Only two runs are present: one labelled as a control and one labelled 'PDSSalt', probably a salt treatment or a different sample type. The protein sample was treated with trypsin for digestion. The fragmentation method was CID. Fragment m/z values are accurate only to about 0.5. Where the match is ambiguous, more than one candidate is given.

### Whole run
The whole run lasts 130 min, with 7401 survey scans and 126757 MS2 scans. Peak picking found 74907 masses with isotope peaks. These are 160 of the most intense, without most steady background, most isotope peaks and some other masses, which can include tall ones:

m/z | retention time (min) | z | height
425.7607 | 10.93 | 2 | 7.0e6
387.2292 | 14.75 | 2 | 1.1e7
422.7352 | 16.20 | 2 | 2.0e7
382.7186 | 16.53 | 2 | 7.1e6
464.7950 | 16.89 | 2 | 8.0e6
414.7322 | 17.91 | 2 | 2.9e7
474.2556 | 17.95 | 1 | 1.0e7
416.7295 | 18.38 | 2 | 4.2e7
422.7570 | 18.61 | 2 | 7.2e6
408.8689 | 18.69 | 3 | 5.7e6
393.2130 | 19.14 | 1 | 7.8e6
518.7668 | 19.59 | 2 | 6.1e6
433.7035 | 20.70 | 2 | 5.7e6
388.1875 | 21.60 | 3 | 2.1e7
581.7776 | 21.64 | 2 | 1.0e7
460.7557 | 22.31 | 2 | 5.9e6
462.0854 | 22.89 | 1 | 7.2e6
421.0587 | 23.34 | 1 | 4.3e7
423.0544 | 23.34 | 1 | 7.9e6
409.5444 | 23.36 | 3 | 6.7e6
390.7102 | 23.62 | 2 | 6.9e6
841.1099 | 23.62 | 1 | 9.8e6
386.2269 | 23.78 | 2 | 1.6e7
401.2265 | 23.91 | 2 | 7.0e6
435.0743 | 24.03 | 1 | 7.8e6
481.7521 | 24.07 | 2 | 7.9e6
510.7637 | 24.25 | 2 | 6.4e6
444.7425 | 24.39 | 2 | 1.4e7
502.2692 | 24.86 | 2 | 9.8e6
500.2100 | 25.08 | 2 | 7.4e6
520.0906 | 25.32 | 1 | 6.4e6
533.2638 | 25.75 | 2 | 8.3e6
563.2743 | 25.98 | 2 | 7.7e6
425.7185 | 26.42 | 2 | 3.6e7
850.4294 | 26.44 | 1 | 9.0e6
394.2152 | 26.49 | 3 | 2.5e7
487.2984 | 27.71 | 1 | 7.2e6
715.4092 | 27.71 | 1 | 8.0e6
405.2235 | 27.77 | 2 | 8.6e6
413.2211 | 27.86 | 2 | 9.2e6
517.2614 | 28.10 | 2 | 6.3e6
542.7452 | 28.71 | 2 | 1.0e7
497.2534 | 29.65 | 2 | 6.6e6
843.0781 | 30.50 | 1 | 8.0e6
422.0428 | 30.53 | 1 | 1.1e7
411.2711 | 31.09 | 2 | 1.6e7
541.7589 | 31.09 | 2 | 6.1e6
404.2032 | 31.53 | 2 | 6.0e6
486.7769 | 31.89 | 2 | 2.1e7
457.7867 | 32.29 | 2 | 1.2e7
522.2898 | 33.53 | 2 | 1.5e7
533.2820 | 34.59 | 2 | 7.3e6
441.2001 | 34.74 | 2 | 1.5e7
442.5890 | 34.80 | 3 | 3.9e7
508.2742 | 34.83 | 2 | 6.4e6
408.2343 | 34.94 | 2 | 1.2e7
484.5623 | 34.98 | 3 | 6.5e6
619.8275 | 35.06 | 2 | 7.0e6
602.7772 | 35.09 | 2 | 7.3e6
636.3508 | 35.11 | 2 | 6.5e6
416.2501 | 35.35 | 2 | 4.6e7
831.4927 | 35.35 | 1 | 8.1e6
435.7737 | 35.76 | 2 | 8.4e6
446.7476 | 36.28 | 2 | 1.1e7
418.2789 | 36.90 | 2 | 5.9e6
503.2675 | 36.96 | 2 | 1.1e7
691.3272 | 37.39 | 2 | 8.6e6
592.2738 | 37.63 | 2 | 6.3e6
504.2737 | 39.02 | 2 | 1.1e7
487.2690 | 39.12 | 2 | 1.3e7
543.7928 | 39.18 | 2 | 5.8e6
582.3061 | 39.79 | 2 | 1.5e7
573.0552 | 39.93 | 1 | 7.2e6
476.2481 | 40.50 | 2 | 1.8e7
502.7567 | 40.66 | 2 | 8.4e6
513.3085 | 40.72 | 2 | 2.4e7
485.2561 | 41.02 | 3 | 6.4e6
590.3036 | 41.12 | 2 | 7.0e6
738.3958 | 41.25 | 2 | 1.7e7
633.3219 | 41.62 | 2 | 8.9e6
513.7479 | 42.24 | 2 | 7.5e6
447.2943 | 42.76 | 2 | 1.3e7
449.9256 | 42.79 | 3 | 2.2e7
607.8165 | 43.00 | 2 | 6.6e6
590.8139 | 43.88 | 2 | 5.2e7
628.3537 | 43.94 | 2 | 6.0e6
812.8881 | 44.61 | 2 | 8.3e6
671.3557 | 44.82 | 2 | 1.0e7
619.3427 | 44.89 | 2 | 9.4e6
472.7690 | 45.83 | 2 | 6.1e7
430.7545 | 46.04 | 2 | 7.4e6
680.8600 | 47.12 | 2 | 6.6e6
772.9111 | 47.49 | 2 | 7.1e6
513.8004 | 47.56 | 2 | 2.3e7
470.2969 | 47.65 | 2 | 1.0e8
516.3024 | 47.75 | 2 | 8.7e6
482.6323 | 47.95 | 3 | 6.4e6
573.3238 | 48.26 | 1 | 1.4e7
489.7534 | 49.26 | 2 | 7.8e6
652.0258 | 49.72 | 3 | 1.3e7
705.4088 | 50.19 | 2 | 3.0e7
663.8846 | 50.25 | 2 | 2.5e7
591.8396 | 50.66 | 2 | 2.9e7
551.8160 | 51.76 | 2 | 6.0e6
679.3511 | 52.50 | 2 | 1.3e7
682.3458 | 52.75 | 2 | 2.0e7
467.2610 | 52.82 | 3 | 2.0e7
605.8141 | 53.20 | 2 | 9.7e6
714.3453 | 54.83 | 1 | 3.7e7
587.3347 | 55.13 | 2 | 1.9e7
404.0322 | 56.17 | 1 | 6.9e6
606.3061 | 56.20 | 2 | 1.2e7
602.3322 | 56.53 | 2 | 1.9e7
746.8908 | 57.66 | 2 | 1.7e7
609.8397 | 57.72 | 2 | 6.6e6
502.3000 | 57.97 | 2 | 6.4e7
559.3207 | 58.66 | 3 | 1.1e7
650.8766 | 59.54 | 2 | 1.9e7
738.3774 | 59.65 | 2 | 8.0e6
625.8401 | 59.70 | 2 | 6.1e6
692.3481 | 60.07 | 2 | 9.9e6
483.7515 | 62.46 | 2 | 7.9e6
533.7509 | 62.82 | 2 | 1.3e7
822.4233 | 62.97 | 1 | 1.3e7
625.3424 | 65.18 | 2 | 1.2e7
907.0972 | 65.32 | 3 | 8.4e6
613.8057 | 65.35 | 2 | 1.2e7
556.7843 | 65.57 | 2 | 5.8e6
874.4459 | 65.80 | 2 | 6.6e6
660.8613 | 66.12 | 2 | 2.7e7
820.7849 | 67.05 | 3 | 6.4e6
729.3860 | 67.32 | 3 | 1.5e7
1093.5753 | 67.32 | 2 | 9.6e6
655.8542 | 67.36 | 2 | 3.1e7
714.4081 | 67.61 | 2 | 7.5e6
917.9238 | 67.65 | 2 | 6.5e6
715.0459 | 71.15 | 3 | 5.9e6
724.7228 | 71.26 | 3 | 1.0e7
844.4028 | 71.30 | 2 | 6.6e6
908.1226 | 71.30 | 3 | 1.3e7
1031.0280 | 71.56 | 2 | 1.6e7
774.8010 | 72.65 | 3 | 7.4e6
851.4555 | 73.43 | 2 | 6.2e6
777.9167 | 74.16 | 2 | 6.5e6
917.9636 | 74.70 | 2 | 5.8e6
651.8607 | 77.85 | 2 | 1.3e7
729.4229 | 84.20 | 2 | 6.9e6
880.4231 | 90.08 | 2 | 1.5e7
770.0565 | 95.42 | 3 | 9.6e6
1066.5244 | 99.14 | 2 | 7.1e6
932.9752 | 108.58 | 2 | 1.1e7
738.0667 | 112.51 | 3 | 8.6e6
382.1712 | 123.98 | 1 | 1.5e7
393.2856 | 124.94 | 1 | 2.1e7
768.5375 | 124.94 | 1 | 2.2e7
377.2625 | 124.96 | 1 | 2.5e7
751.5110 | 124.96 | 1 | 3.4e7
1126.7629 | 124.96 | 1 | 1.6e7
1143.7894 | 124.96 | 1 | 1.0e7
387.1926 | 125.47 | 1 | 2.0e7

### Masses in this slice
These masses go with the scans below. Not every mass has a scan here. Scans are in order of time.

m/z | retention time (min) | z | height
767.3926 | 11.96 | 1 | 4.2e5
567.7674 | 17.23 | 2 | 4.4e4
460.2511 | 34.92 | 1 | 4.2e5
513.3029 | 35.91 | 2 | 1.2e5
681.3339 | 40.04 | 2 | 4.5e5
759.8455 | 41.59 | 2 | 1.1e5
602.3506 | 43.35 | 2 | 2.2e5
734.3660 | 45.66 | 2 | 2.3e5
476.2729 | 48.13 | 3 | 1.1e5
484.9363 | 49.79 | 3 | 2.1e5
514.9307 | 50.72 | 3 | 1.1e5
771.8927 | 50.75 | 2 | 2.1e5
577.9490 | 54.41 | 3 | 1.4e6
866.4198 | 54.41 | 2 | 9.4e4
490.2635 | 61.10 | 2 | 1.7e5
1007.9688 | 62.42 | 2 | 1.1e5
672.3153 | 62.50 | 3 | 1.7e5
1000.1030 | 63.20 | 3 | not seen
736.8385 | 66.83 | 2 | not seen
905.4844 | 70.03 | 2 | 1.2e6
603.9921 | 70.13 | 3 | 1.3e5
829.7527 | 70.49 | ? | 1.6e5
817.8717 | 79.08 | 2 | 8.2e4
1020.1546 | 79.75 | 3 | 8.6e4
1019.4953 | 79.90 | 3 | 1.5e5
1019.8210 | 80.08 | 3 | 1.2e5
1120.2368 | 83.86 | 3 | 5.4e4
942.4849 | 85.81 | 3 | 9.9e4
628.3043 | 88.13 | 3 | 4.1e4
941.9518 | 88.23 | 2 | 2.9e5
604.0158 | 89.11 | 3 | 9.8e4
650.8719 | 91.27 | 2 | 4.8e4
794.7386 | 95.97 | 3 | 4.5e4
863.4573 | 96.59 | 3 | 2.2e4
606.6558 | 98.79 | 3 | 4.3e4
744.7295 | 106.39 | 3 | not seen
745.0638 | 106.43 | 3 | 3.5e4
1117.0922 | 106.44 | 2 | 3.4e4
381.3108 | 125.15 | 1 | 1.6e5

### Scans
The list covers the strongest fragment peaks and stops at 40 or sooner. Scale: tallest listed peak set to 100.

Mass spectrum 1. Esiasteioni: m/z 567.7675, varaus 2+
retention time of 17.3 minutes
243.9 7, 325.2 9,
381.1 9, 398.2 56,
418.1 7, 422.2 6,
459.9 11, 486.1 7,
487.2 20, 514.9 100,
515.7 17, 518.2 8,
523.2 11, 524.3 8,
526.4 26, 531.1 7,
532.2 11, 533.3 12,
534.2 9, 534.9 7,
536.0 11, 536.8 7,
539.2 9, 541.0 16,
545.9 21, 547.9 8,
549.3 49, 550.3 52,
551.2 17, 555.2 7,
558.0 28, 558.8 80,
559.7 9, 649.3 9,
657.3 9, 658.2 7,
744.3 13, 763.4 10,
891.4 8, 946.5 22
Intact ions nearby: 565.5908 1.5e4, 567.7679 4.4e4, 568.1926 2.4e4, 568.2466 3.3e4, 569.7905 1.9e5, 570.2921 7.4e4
Peaks accounted for: {"y2": 243.9, "y4": 487.2, "y6": 657.3, "y7": 744.3, "y9": 946.5, "b8": 763.4, "b9": 891.4, "p-18^2+": 558.8}
Match: STDSSGIDQPK
Confidence in the match: 0.99
Also possible: none found

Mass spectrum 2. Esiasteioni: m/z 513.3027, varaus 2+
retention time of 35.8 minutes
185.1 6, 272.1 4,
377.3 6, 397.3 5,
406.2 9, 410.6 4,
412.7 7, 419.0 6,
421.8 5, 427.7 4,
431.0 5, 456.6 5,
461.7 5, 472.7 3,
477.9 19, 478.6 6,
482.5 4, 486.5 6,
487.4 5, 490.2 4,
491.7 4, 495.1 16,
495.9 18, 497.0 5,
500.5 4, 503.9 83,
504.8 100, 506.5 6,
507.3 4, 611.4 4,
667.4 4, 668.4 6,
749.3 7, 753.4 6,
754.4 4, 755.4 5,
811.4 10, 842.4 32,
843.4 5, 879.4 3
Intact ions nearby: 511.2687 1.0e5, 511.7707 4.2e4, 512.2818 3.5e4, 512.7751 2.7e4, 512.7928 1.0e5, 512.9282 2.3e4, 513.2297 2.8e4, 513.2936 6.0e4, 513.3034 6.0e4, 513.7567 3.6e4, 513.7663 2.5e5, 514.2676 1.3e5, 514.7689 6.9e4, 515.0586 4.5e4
Peaks accounted for: {"y5": 611.4, "y7": 811.4, "y7^2+": 406.2, "b6": 667.4, "b8": 879.4, "p-18^2+": 503.9}
Match: LTSIHDVLK
Confidence in the match: 0.70
Also possible: none found

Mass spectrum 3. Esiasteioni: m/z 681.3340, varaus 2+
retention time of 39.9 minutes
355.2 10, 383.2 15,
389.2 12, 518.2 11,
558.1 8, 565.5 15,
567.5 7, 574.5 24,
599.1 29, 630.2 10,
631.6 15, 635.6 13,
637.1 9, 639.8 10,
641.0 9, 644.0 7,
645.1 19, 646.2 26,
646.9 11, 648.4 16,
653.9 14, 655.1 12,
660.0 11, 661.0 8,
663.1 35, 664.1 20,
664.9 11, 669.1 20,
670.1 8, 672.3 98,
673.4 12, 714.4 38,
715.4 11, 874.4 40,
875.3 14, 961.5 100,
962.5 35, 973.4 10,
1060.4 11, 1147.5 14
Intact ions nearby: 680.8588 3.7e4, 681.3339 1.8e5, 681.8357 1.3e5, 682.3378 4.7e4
Peaks accounted for: {"y3": 389.2, "y4": 518.2, "y6": 714.4, "y7": 874.4, "y8": 961.5, "y9": 1060.4, "y10": 1147.5, "y10^2+": 574.5, "b6": 648.4, "b9": 973.4, "b4-18": 383.2, "b6-18": 630.2, "p-18^2+": 672.3, "y6 iso1": 715.4, "y7 iso1": 875.3, "y8 iso1": 962.5}
Match: VDSVSC[Carbamidomethyl]PVELEK
Confidence in the match: 0.99
Also possible: none found

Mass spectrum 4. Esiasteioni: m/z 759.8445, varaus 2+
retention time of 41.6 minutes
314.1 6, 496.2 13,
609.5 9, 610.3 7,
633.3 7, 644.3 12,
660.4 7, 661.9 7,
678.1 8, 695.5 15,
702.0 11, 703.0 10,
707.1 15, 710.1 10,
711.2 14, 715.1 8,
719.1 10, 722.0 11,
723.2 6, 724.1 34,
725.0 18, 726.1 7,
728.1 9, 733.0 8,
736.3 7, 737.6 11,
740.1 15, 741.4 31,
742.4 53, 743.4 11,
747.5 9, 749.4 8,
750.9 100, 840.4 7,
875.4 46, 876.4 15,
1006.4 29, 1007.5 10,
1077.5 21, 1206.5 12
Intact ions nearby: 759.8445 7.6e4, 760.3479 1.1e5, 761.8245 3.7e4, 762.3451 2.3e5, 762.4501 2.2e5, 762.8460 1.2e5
Peaks accounted for: {"y8": 875.4, "y9": 1006.4, "y10": 1077.5, "y11": 1206.5, "y12^2+": 660.4, "b6": 644.3, "b5-17": 496.2, "b7-17 or y7-18": 742.4, "p-18^2+": 750.9, "y8 iso1": 876.4, "y9 iso1": 1007.5}
Match: QAIEAMN[Deamidated]GQDLDGR
Confidence in the match: 0.90
Also possible: none found

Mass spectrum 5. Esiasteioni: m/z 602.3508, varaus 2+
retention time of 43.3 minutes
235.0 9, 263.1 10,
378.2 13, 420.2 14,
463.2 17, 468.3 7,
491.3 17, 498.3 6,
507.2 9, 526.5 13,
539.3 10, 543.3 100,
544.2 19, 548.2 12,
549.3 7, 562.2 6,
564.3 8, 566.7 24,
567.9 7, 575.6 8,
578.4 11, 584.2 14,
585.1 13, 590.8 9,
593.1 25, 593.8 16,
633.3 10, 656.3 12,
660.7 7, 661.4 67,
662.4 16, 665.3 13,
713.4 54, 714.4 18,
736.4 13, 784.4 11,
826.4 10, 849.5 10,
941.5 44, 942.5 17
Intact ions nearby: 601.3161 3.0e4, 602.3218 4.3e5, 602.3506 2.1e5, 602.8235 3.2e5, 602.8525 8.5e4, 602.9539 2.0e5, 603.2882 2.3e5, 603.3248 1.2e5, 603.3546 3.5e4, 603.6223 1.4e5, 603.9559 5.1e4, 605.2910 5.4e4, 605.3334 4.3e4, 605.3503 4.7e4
Peaks accounted for: {"y4": 420.2, "y5": 507.2, "y6": 578.4, "y7": 665.3, "y8": 736.4, "y9": 849.5, "b5": 468.3, "b6": 539.3, "b9": 784.4}
Match: ALAVLASASSVSK
Confidence in the match: 0.99
Also possible: none found

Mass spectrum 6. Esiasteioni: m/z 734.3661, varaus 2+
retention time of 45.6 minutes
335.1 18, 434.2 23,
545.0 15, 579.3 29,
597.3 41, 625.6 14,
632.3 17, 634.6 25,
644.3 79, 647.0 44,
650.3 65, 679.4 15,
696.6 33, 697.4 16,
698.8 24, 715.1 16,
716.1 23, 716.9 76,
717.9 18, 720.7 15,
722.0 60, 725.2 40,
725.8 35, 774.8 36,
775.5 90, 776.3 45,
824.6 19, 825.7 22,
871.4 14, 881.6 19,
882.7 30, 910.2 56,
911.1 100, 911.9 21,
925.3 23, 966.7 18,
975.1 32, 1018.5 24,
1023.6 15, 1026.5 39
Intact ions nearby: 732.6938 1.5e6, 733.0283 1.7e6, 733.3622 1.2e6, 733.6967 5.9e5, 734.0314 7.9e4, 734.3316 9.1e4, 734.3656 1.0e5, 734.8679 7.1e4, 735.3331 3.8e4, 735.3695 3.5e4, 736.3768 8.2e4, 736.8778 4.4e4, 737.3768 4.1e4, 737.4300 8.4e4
Peaks accounted for: {"y2": 335.1, "y3": 434.2, "y4": 597.3, "y7": 925.3, "y8": 1026.5, "y10^2+": 634.6, "b8": 871.4, "y4-18": 579.3, "y5-17": 679.4, "p-18^2+": 725.2}
Match: ISQLTDNVYVC[Carbamidomethyl]R
Confidence in the match: 0.99
Also possible: none found

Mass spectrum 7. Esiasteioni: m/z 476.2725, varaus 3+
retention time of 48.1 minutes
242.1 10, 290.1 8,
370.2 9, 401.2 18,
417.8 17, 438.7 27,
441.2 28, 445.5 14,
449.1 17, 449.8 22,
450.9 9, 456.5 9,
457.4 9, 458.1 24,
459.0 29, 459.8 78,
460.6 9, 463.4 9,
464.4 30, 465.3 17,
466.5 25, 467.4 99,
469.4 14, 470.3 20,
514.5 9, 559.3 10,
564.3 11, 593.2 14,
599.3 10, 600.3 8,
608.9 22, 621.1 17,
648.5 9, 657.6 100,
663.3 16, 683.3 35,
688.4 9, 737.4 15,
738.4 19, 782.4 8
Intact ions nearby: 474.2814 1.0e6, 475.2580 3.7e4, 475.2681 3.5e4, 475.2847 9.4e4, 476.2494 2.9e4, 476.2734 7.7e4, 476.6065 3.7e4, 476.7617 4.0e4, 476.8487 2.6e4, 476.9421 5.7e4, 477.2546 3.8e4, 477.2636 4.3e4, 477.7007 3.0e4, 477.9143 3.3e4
Peaks accounted for: {"y3": 401.2, "y4": 514.5, "y6": 688.4, "y9^2+": 559.3, "y10^2+": 608.9, "y11^2+": 657.6, "b6^2+": 370.2, "b8^2+": 457.4}
Match: IPVHYESSLLIR
Confidence in the match: 0.85
Also possible: none found

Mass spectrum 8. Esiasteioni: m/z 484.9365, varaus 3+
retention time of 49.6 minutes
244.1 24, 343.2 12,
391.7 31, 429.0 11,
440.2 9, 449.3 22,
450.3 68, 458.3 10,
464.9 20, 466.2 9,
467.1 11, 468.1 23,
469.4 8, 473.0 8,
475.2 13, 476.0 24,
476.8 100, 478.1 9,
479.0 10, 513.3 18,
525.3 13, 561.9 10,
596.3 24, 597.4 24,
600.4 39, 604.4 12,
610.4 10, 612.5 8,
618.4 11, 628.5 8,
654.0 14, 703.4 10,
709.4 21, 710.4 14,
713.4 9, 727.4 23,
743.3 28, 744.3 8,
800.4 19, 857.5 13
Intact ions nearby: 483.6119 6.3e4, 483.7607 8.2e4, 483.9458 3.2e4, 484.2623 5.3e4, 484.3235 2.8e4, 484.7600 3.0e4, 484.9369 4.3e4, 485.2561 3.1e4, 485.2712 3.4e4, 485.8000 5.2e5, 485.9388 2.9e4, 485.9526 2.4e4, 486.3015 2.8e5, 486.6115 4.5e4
Peaks accounted for: {"y5": 597.4, "y7": 857.5, "y8^2+": 464.9, "y11^2+": 600.4, "b5": 525.3, "b6": 596.3, "b7": 743.3, "b10^2+": 561.9, "b11^2+": 618.4, "b12^2+": 654.0, "y4-18": 450.3, "b8^2+ or y7^2+": 429.0, "p-18^3+": 479.0, "b7 iso1": 744.3}
Match: RPGVDAFLEHLAK
Confidence in the match: 0.99
Also possible: none found

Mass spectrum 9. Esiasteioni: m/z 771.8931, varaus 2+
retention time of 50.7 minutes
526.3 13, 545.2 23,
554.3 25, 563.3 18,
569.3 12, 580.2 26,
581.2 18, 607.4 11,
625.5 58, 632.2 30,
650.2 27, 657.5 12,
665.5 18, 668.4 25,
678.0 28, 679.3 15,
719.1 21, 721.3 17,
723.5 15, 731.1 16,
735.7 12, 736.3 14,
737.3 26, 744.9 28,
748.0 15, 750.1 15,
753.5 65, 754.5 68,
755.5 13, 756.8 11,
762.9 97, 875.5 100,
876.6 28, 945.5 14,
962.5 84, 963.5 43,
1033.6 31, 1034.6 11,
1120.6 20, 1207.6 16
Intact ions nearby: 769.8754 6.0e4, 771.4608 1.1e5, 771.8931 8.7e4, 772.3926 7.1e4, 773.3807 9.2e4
Peaks accounted for: {"y6": 580.2, "y7": 679.3, "y9": 875.5, "y10": 962.5, "y11": 1033.6, "y12": 1120.6, "y13": 1207.6, "y14^2+": 678.0, "b6": 581.2, "b7": 668.4, "b7-18": 650.2, "b6-18 or y6-17": 563.3, "b10-18 or y10-17": 945.5, "p-18^2+": 762.9, "y9 iso1": 876.6, "y11 iso1": 1034.6}
Match: STFSSASPVVSGAFAK
Confidence in the match: 0.99
Also possible: none found

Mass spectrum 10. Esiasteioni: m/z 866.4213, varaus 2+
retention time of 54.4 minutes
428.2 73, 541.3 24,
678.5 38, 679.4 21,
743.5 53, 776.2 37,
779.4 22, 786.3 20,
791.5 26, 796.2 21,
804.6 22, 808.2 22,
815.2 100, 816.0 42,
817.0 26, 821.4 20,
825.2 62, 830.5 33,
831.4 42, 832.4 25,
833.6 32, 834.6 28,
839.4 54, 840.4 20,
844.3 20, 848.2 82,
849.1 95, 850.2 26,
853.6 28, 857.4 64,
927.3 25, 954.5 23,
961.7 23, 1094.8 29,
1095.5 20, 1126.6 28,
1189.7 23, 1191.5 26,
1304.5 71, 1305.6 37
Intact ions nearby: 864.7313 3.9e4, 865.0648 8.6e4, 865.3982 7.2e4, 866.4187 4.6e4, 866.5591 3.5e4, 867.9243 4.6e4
Peaks accounted for: {"y4": 428.2, "y5": 541.3, "y6": 678.5, "y7": 825.2, "y8": 954.5, "y10": 1126.6, "y13^2+": 743.5, "b10": 1191.5, "b11": 1304.5, "b14^2+": 779.4, "p-18^2+": 857.4, "y6 iso1": 679.4, "b11 iso1": 1305.6}
Match: FVETEGDEFHLPVGR
Confidence in the match: 0.99
Also possible: none found

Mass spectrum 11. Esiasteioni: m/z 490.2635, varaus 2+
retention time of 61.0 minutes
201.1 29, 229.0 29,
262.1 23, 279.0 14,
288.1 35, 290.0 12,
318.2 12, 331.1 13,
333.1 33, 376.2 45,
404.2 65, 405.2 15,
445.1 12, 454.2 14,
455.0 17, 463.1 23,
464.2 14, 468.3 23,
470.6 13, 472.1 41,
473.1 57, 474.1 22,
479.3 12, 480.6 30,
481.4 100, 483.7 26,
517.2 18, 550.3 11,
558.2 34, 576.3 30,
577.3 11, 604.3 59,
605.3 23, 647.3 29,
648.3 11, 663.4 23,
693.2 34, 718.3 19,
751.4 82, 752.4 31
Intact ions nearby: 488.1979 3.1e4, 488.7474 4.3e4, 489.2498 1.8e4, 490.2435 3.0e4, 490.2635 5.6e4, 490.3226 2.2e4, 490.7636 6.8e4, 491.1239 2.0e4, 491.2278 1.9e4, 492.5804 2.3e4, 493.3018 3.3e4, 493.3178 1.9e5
Peaks accounted for: {"y2": 262.1, "y3": 333.1, "y4": 404.2, "y5": 517.2, "y6": 604.3, "y7": 751.4, "b2": 229.0, "b3": 376.2, "b4": 463.1, "b5": 576.3, "b6": 647.3, "b7": 718.3, "b4-18": 445.1, "b5-18": 558.2, "a2": 201.1, "p-18^2+": 481.4, "y4 iso1": 405.2, "b5 iso1": 577.3, "y6 iso1": 605.3, "b6 iso1": 648.3, "y7 iso1": 752.4}
Match: DLFSLAASR
Confidence in the match: 0.99
Also possible: none found

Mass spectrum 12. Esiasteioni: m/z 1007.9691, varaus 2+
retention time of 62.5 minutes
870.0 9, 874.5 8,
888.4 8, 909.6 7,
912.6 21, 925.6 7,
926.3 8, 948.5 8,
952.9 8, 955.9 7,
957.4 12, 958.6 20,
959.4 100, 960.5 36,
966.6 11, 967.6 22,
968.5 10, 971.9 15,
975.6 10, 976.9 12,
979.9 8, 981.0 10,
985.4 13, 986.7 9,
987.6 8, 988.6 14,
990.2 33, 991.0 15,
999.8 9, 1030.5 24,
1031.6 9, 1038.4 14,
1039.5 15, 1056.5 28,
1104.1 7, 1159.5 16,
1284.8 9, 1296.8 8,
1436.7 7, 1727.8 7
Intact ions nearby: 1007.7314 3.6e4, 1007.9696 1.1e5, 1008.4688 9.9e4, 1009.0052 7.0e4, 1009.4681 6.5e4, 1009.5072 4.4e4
Peaks accounted for: {"y8": 959.4, "y9": 1030.5, "y10": 1159.5, "y12": 1436.7, "b8": 985.4, "b9": 1056.5, "b15": 1727.8, "y16-18^2+": 925.6, "b9-18": 1038.4, "b9-17": 1039.5, "a8": 957.4, "y8 iso1": 960.5, "y9 iso1": 1031.6}
Match: FLC[Carbamidomethyl]GTNYEAPPFENSIR
Confidence in the match: 0.90
Also possible: none found

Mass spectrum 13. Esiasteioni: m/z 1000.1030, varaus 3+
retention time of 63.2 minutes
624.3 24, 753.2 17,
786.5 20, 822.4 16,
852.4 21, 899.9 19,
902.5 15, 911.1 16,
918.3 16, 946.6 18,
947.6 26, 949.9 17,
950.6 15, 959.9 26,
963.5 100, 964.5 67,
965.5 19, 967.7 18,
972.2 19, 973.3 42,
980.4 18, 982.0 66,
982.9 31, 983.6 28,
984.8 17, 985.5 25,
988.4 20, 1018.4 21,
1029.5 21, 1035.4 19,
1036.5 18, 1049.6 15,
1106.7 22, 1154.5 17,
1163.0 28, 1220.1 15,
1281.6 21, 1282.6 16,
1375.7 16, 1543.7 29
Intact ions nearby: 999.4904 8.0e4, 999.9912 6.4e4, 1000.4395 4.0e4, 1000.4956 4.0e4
Peaks accounted for: {"y8": 852.4, "y12": 1154.5, "y22^2+": 1049.6, "y23^2+": 1106.7, "y24^2+": 1163.0, "b9": 1029.5, "b12-17": 1281.6, "b15^2+ or b7": 786.5, "b12-17 iso1": 1282.6}
Match: EVEAMLLNEPDGEGSNSAGSSATEFDGAGR via the M+1 peak
Confidence in the match: 0.55
Also possible: none found

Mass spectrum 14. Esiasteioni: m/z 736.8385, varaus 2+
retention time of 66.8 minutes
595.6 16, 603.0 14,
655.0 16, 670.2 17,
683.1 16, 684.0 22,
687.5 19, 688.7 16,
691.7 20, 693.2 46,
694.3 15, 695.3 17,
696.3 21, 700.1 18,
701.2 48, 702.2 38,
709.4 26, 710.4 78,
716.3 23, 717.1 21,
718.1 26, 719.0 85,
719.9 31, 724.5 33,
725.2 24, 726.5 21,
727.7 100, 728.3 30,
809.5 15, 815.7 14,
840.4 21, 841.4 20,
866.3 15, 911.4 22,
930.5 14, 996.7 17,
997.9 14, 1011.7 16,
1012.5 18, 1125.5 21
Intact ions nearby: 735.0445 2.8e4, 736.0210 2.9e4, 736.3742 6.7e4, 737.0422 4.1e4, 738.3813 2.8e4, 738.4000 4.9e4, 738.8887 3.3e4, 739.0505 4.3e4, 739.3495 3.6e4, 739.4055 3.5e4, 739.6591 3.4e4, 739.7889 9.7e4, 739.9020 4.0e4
Peaks accounted for: {"y5": 693.2, "y6": 840.4, "y7": 911.4, "y8": 1012.5, "y9": 1125.5, "p-18^2+": 727.7, "p-17^2+": 728.3, "y5 iso1": 694.3}
Match: WC[Carbamidomethyl]LTAFPEEYR via the M+1 peak
Confidence in the match: 0.99
Also possible: none found

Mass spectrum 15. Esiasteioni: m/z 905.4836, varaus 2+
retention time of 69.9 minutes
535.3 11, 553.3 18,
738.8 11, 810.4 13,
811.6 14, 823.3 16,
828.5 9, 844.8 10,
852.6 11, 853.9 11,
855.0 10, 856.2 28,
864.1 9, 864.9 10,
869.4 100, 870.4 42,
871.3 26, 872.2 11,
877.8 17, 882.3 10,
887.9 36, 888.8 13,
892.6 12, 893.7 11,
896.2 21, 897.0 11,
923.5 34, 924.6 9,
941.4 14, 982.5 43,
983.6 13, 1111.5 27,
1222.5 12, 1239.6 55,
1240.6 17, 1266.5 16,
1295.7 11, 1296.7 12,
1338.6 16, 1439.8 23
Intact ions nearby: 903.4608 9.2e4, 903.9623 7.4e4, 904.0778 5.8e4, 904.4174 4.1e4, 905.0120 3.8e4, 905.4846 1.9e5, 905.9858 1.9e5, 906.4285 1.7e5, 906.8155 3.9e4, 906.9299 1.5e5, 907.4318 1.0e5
Peaks accounted for: {"y7": 869.4, "y8": 982.5, "y9": 1111.5, "y10": 1239.6, "y11": 1338.6, "y12": 1439.8, "b8": 828.5, "b9": 941.4, "y10-17": 1222.5, "b6-18": 553.3, "b8-18": 810.4, "b9-18": 923.5, "y7 iso1": 870.4, "b9-18 iso1": 924.6, "y8 iso1": 983.6, "y10 iso1": 1240.6}
Match: LGTVTVQELPYFDTVK
Confidence in the match: 0.90
Also possible: none found

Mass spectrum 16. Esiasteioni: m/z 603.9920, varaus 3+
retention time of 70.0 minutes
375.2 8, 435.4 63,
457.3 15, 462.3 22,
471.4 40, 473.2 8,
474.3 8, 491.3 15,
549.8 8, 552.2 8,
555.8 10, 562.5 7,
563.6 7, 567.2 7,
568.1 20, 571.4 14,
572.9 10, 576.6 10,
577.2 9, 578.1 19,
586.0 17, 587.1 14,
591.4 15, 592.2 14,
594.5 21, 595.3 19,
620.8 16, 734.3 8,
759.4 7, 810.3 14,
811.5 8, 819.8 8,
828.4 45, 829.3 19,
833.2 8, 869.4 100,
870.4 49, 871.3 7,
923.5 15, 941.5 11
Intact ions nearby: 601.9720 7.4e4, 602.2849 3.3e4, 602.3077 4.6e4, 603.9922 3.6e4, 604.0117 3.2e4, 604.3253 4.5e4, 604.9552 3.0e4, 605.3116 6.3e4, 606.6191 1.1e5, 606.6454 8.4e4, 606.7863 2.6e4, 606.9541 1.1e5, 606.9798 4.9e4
The same neutral mass as scan 15, at another charge and at about the same time. Recurring here: scan 15's b8, b9 and y7.
Peaks accounted for: {"y4": 462.3, "y7": 869.4, "y7^2+": 435.4, "y10^2+": 620.8, "b6": 571.4, "b8": 828.4, "b9": 941.5, "b9^2+": 471.4, "b9-18": 923.5, "b8 iso1": 829.3, "y7 iso1": 870.4}
Match: LGTVTVQELPYFDTVK
Confidence in the match: 0.90
Also possible: none found

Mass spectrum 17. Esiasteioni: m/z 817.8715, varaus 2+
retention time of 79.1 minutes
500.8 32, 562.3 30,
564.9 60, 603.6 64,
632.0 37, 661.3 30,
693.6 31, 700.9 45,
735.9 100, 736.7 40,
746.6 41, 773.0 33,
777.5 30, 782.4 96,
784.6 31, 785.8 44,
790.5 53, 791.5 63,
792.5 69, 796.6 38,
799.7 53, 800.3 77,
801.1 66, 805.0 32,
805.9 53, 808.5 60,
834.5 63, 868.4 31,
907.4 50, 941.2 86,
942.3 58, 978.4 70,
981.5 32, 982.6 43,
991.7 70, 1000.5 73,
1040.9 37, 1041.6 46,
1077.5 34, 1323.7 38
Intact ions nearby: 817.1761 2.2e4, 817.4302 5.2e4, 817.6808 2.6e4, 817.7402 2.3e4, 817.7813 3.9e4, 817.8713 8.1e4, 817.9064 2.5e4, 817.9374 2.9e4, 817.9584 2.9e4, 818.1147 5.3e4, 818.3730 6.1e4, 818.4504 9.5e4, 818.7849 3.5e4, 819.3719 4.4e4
Peaks accounted for: {"y5": 562.3, "y6": 661.3, "y7": 792.5, "y8": 907.4, "y9": 978.4, "y10": 1077.5, "y12^2+": 700.9}
Match: SFC[Carbamidomethyl]YVADMVNGLMK
Confidence in the match: 0.90
Also possible: none found

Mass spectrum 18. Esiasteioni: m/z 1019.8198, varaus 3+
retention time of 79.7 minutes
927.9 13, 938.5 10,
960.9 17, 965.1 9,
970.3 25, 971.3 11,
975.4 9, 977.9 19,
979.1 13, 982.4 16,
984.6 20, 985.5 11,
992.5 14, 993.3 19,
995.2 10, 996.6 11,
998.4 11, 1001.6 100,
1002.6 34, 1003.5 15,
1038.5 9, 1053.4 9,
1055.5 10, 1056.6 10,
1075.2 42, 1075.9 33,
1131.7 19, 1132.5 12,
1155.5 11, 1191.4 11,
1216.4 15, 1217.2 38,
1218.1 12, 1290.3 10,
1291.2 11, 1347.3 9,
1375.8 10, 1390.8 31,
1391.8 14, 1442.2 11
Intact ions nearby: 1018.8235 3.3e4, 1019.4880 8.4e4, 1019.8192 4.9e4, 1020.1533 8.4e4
Peaks accounted for: {"y17^2+": 1001.6, "y18^2+": 1075.2, "y19^2+": 1131.7, "y22^2+": 1290.3, "y23^2+": 1347.3, "y24^2+": 1390.8, "b9": 1055.5, "b9-17": 1038.5}
Match: LYSNFGLLFPYGHEDLAVC[Carbamidomethyl]EDVDQVR via the M+1 peak
Confidence in the match: 0.90
Also possible: none found

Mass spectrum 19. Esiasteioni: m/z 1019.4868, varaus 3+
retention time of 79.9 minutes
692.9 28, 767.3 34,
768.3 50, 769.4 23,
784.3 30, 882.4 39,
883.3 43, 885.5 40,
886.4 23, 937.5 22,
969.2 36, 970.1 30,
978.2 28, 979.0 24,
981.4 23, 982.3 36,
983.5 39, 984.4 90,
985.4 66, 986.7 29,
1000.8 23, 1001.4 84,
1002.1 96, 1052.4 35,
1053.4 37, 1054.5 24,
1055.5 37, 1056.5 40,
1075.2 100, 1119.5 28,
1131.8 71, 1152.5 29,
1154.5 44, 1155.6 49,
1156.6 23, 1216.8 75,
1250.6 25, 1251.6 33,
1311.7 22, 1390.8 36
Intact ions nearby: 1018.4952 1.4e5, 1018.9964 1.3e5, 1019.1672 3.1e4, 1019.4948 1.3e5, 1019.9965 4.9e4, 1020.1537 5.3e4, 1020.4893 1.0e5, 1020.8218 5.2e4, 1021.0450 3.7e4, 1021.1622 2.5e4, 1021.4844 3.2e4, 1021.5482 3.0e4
Peaks accounted for: {"y9": 1119.5, "y17^2+": 1001.4, "y18^2+": 1075.2, "y19^2+": 1131.8, "y21^2+": 1216.8, "y24^2+": 1390.8, "b9": 1055.5, "b10": 1152.5}
Match: LYSNFGLLFPYGHEDLAVC[Carbamidomethyl]EDVDQVR
Confidence in the match: 0.90
Also possible: none found

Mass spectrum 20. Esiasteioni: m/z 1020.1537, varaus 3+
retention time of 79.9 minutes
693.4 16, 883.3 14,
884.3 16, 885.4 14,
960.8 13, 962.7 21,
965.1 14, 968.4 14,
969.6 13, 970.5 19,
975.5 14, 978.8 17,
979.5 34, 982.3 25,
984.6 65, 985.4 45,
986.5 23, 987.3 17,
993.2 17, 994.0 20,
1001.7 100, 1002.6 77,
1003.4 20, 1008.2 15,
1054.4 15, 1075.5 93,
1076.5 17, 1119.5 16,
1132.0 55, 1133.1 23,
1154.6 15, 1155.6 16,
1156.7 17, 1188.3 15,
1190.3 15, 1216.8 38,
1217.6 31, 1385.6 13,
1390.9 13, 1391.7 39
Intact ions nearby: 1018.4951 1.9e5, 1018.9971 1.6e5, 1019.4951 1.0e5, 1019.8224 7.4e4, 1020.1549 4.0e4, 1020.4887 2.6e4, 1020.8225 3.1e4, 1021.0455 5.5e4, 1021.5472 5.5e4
Peaks accounted for: {"y9": 1119.5, "y10": 1190.3, "y17^2+": 1001.7, "y18^2+": 1075.5, "y20^2+": 1188.3, "y21^2+": 1216.8, "y24^2+": 1390.9, "b20-18^2+": 1154.6}
Match: LYSNFGLLFPYGHEDLAVC[Carbamidomethyl]EDVDQVR via the M+2 peak
Confidence in the match: 0.70
Also possible: none found

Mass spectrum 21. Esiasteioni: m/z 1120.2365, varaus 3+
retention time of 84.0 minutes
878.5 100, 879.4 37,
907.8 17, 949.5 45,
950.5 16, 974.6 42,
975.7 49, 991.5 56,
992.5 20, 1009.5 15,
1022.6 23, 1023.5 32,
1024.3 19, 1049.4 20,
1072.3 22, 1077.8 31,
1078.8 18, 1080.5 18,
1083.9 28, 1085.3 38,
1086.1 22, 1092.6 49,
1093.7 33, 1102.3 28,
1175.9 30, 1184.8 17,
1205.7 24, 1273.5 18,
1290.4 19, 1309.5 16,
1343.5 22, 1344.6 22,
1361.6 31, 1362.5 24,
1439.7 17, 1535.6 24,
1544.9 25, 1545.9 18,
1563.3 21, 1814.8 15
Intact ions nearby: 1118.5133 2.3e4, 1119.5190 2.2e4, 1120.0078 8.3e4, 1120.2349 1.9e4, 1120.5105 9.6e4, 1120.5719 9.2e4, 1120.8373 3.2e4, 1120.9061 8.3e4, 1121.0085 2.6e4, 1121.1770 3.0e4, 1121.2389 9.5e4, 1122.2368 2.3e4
Peaks accounted for: {"y9": 991.5, "y10": 1092.6, "y11": 1205.7, "y14": 1544.9, "b14": 1439.7, "b17": 1814.8, "b17^2+": 907.8, "b20^2+": 1077.8, "b22^2+": 1184.8, "b29^2+": 1563.3, "y9-17": 974.6, "b22-18^2+": 1175.9, "y9 iso1": 992.5, "y10 iso1": 1093.7, "y14 iso1": 1545.9}
Match: VQAHAASAILNFSENC[Carbamidomethyl]TPEILTPYLDGIVSK
Confidence in the match: 0.60
Also possible: none found

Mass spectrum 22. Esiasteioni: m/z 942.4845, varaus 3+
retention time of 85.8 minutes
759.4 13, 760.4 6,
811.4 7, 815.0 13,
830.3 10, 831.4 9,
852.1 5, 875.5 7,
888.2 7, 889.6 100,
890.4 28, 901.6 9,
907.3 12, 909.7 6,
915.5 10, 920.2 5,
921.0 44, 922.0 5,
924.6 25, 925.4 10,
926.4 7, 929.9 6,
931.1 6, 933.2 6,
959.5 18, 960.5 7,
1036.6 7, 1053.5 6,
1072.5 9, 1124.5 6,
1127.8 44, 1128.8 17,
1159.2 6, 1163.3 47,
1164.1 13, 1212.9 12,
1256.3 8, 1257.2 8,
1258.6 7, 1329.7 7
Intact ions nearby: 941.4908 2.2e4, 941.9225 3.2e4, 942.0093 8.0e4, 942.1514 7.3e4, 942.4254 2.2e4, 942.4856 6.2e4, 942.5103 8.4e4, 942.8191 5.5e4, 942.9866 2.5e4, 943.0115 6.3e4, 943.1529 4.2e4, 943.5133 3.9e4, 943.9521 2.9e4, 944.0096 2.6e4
Peaks accounted for: {"y9": 1036.6, "y21^2+": 1127.8, "y22^2+": 1163.3, "y23^2+": 1212.9, "y24^2+": 1256.3, "b23^2+": 1159.2, "b16-18^2+": 815.0}
Match: SLLSVAPLNDILHEGSAANDAVETM[Oxidation]IK via the M+1 peak
Confidence in the match: 0.60
Also possible: none found

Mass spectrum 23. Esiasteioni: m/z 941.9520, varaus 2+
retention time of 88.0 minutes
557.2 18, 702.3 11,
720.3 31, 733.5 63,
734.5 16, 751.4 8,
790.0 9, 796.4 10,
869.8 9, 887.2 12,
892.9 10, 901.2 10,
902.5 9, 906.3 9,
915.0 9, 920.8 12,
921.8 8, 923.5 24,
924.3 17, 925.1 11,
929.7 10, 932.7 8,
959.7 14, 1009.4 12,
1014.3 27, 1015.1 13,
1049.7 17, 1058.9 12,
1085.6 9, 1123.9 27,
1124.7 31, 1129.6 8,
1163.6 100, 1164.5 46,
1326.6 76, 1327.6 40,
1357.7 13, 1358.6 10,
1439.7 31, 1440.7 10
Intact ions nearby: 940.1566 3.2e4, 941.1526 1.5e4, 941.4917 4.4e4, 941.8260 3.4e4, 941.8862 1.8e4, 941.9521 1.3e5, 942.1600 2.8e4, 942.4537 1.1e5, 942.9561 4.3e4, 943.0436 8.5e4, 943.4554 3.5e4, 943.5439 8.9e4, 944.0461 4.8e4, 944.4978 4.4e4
Peaks accounted for: {"y6": 751.4, "y9": 1163.6, "y10": 1326.6, "y11": 1439.7, "b6": 557.2, "b7": 720.3, "b7-18": 702.3, "p-18^2+": 932.7, "y9 iso1": 1164.5, "y10 iso1": 1327.6, "y11 iso1": 1440.7}
Match: N[Deamidated]GDGVIYPWETFQSLR
Confidence in the match: 0.75
Also possible: none found

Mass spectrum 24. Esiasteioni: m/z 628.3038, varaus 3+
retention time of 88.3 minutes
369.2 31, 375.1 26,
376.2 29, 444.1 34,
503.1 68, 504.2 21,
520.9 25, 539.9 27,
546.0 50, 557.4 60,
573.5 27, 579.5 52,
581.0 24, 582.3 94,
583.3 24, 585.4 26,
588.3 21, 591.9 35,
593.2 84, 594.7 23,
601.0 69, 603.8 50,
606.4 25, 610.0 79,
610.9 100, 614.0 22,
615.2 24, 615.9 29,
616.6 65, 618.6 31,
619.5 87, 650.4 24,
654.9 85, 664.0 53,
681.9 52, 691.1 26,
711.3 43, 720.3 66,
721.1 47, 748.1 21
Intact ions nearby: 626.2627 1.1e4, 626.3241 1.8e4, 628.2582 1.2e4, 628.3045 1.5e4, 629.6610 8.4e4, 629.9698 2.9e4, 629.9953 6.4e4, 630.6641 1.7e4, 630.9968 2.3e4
Peaks accounted for: {"y3": 375.1, "y4": 503.1, "y5": 650.4, "y6^2+": 376.2, "y9^2+": 582.3, "y10^2+": 664.0, "b5": 444.1, "b12^2+": 691.1, "b7 or y11^2+": 720.3, "y4 iso1": 504.2}
Match: N[Deamidated]GDGVIYPWETFQSLR
Confidence in the match: 0.75
Also possible: none found

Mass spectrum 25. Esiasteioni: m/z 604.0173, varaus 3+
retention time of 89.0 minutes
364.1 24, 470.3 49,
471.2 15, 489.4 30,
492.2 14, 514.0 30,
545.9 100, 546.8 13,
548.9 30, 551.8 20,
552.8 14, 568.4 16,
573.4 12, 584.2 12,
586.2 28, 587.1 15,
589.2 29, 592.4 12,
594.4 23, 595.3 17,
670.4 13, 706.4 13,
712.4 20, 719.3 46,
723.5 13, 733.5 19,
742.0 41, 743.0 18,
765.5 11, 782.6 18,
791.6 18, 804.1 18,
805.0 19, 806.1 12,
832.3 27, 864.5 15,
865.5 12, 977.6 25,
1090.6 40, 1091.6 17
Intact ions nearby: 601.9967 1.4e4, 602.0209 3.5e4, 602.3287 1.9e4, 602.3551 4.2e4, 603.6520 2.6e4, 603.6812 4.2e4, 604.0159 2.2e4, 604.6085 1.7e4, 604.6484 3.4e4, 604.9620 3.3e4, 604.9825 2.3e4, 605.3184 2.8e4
Peaks accounted for: {"y3": 364.1, "y4": 492.2, "y6": 719.3, "y13^2+": 742.0, "y14^2+": 791.6, "b7": 765.5, "b8": 864.5, "b9": 977.6, "b9^2+": 489.4, "b10": 1090.6, "b10^2+": 545.9, "b13^2+": 723.5, "y5-17": 589.2, "y7 or b15^2+": 832.3, "b10 iso1": 1091.6}
Match: LNVPIDLVLLLNQC[Carbamidomethyl]GK via the M+1 peak
Confidence in the match: 0.95
Also possible: none found

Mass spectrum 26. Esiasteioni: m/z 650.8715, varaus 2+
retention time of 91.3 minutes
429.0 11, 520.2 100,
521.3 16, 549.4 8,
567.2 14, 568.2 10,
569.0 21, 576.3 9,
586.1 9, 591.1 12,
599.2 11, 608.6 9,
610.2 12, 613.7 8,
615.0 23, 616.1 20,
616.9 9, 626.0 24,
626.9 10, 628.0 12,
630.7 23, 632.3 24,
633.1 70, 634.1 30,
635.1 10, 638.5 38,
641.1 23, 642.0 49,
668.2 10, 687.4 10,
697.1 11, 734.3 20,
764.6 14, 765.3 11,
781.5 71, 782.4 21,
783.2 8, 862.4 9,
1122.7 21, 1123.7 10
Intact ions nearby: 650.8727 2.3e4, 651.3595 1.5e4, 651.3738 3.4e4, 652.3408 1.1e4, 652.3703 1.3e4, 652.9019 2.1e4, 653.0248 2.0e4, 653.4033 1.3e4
Peaks accounted for: {"y4": 520.2, "y5": 633.1, "y6": 734.3, "y7": 862.4, "b7": 781.5, "b10": 1122.7, "b5-18": 549.4, "b7-17": 764.6, "p-18^2+": 642.0, "y4 iso1": 521.3, "y5 iso1": 634.1, "b7 iso1": 782.4, "b10 iso1": 1123.7}
Match: LLVIQTLPMLC[Carbamidomethyl]
Confidence in the match: 0.99
Also possible: none found

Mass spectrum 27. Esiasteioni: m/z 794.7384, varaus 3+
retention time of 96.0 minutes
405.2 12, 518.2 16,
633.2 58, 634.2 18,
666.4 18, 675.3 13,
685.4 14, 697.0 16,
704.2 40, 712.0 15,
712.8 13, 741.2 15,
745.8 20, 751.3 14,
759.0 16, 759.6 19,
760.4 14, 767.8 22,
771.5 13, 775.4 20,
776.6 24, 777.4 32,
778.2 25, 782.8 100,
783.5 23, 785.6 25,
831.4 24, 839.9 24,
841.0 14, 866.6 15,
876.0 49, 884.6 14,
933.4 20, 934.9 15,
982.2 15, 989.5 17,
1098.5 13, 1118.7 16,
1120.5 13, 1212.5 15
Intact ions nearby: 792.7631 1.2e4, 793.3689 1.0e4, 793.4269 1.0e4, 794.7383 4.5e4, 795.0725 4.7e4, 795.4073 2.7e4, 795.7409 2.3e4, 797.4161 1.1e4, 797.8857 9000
Peaks accounted for: {"y3": 405.2, "y4": 518.2, "y5": 633.2, "y6": 704.2, "y10": 1120.5, "y13^2+": 741.2, "b13^2+": 675.3, "b15^2+": 783.5, "b16^2+": 839.9, "b13-18^2+": 666.4, "b17-18^2+": 866.6, "b17^2+ or y16-18^2+": 876.0, "b19^2+ or y18-18^2+": 989.5}
Match: TTALNLLSSTIFSTDLADLDDR
Confidence in the match: 0.90
Also possible: none found

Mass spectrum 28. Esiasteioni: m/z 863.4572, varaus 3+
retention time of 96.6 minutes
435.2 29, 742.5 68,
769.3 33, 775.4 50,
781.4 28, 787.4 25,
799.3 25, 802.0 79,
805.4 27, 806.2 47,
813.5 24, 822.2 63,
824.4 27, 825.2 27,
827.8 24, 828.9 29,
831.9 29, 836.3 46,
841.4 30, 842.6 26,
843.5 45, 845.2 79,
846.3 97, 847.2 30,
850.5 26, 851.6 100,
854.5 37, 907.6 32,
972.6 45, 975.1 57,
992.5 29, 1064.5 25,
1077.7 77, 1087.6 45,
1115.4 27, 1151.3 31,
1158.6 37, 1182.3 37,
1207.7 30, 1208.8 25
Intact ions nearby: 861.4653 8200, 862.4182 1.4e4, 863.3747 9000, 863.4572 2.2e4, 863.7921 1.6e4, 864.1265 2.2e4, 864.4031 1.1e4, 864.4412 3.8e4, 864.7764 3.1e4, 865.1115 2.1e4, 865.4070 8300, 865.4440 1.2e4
Peaks accounted for: {"y3": 435.2, "y8": 972.6, "y9": 1087.6, "y10": 1158.6, "y17^2+": 975.1, "b20^2+": 1077.7, "b21^2+": 1151.3, "b22^2+": 1207.7, "b14-18^2+": 742.5}
Match: LVEPSNQSVDIFTADPVDLIFIR
Confidence in the match: 0.90
Also possible: none found

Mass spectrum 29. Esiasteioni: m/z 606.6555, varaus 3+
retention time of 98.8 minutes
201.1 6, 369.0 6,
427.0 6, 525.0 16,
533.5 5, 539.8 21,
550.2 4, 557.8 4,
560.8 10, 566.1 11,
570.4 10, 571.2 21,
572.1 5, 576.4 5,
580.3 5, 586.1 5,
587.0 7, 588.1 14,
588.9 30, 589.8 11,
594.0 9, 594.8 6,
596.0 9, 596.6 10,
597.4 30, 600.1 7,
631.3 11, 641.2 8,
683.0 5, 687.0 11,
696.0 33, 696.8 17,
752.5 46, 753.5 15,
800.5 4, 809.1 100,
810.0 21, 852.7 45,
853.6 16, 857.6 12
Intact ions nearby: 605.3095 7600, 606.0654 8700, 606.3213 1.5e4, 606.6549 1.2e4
Peaks accounted for: {"y5": 641.2, "y10^2+": 596.0, "y11^2+": 631.3, "y12^2+": 696.0, "y13^2+": 752.5, "y14^2+": 809.1, "y14^3+": 539.8, "y15^2+": 852.7, "b2": 201.1, "b11^2+": 588.9, "y10-18^2+": 587.0, "y12-18^2+": 687.0}
Match: ISLIEAADHILTMFDK via the M+1 peak
Confidence in the match: 0.99
Also possible: none found

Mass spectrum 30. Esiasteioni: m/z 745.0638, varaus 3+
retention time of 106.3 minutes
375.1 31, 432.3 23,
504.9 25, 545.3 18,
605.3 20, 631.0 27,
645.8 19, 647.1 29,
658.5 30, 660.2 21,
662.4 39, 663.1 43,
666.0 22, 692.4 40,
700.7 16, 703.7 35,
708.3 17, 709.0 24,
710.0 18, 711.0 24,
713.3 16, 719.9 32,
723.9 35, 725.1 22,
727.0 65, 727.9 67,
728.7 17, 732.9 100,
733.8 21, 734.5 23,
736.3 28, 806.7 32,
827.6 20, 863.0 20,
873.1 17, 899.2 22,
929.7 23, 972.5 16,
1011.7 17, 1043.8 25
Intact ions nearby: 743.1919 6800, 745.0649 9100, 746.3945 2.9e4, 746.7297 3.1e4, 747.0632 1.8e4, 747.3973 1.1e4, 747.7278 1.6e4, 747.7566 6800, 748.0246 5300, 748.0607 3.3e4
Peaks accounted for: {"y3": 375.1, "y5": 545.3, "y6": 660.2, "y13^2+": 708.3, "b13^2+": 666.0, "b17^2+": 873.1, "b18^2+": 929.7}
Match: LLGDVTAFVDDIAEIDGLSLR via the M+1 peak
Confidence in the match: 0.65
Also possible: none found

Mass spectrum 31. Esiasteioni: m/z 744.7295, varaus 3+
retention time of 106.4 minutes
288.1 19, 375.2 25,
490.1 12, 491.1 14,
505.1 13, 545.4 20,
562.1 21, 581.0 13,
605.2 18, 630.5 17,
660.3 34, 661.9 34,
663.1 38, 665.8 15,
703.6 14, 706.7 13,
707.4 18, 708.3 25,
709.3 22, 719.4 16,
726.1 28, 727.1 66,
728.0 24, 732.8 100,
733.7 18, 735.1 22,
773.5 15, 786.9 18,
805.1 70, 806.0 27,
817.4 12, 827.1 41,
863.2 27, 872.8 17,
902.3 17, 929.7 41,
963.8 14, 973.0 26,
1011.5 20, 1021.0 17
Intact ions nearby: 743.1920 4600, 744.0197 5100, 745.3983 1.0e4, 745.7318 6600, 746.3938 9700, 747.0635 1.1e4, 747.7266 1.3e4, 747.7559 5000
Peaks accounted for: {"y2": 288.1, "y3": 375.2, "y5": 545.4, "y6": 660.3, "y7": 773.5, "y8": 902.3, "y13^2+": 708.3, "b12^2+": 630.5, "b13^2+": 665.8, "b15^2+": 786.9, "b17^2+": 872.8, "b18^2+": 929.7, "b19^2+": 973.0, "b8 or y15^2+": 817.4}
Match: LLGDVTAFVDDIAEIDGLSLR
Confidence in the match: 0.90
Also possible: none found

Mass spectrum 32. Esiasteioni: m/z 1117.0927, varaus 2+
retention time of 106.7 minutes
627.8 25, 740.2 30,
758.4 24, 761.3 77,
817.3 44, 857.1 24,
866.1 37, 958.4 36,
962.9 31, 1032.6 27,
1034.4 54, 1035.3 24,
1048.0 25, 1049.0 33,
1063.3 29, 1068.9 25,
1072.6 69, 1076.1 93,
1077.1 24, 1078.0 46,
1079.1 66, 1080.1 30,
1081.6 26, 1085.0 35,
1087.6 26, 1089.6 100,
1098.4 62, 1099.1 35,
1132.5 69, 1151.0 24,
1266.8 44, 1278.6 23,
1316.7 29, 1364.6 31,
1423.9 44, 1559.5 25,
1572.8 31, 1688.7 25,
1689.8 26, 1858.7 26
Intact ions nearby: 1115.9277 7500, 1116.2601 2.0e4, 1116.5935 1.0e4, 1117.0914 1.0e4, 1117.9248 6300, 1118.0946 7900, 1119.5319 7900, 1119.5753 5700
Peaks accounted for: {"y12": 1316.7, "b15": 1572.8, "b8 or y15^2+": 817.3}
Match: LLGDVTAFVDDIAEIDGLSLR via the M+1 peak
Confidence in the match: 0.40
Also possible: QQQNLKAGSIMMSAELRLSK (prob. 0.10)

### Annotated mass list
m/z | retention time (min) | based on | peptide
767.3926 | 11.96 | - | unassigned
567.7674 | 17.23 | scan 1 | STDSSGIDQPK
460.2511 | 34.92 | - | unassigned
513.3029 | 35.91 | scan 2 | LTSIHDVLK (uncertain)
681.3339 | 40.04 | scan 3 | VDSVSC[Carbamidomethyl]PVELEK
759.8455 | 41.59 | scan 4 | QAIEAMN[Deamidated]GQDLDGR
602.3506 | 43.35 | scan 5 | ALAVLASASSVSK
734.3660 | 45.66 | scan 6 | ISQLTDNVYVC[Carbamidomethyl]R
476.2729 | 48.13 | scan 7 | IPVHYESSLLIR
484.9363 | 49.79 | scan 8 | RPGVDAFLEHLAK
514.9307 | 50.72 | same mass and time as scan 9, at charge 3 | STFSSASPVVSGAFAK
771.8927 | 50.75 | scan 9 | STFSSASPVVSGAFAK
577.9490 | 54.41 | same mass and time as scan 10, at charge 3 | FVETEGDEFHLPVGR
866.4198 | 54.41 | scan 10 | FVETEGDEFHLPVGR
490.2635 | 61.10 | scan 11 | DLFSLAASR
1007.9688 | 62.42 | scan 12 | FLC[Carbamidomethyl]GTNYEAPPFENSIR
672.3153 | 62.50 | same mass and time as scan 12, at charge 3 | FLC[Carbamidomethyl]GTNYEAPPFENSIR
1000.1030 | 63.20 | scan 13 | EVEAMLLNEPDGEGSNSAGSSATEFDGAGR via the M+1 peak (uncertain)
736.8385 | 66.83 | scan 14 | WC[Carbamidomethyl]LTAFPEEYR via the M+1 peak
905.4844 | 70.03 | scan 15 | LGTVTVQELPYFDTVK
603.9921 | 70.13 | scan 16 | LGTVTVQELPYFDTVK
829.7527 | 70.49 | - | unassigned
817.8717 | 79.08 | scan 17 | SFC[Carbamidomethyl]YVADMVNGLMK
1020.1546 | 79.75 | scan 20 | LYSNFGLLFPYGHEDLAVC[Carbamidomethyl]EDVDQVR via the M+2 peak (uncertain)
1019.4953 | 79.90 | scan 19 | LYSNFGLLFPYGHEDLAVC[Carbamidomethyl]EDVDQVR
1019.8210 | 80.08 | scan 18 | LYSNFGLLFPYGHEDLAVC[Carbamidomethyl]EDVDQVR via the M+1 peak
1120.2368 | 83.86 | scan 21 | VQAHAASAILNFSENC[Carbamidomethyl]TPEILTPYLDGIVSK (uncertain)
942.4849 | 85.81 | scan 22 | SLLSVAPLNDILHEGSAANDAVETM[Oxidation]IK via the M+1 peak (uncertain)
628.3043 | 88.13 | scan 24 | N[Deamidated]GDGVIYPWETFQSLR (uncertain)
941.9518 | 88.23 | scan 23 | N[Deamidated]GDGVIYPWETFQSLR (uncertain)
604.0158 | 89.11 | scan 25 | LNVPIDLVLLLNQC[Carbamidomethyl]GK via the M+1 peak
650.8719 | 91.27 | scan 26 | LLVIQTLPMLC[Carbamidomethyl]
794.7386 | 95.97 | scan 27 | TTALNLLSSTIFSTDLADLDDR
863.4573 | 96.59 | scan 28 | LVEPSNQSVDIFTADPVDLIFIR
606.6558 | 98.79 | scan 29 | ISLIEAADHILTMFDK via the M+1 peak
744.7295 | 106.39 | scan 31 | LLGDVTAFVDDIAEIDGLSLR
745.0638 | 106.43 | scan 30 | LLGDVTAFVDDIAEIDGLSLR via the M+1 peak (uncertain)
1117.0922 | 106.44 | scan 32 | LLGDVTAFVDDIAEIDGLSLR via the M+1 peak (only a guess)
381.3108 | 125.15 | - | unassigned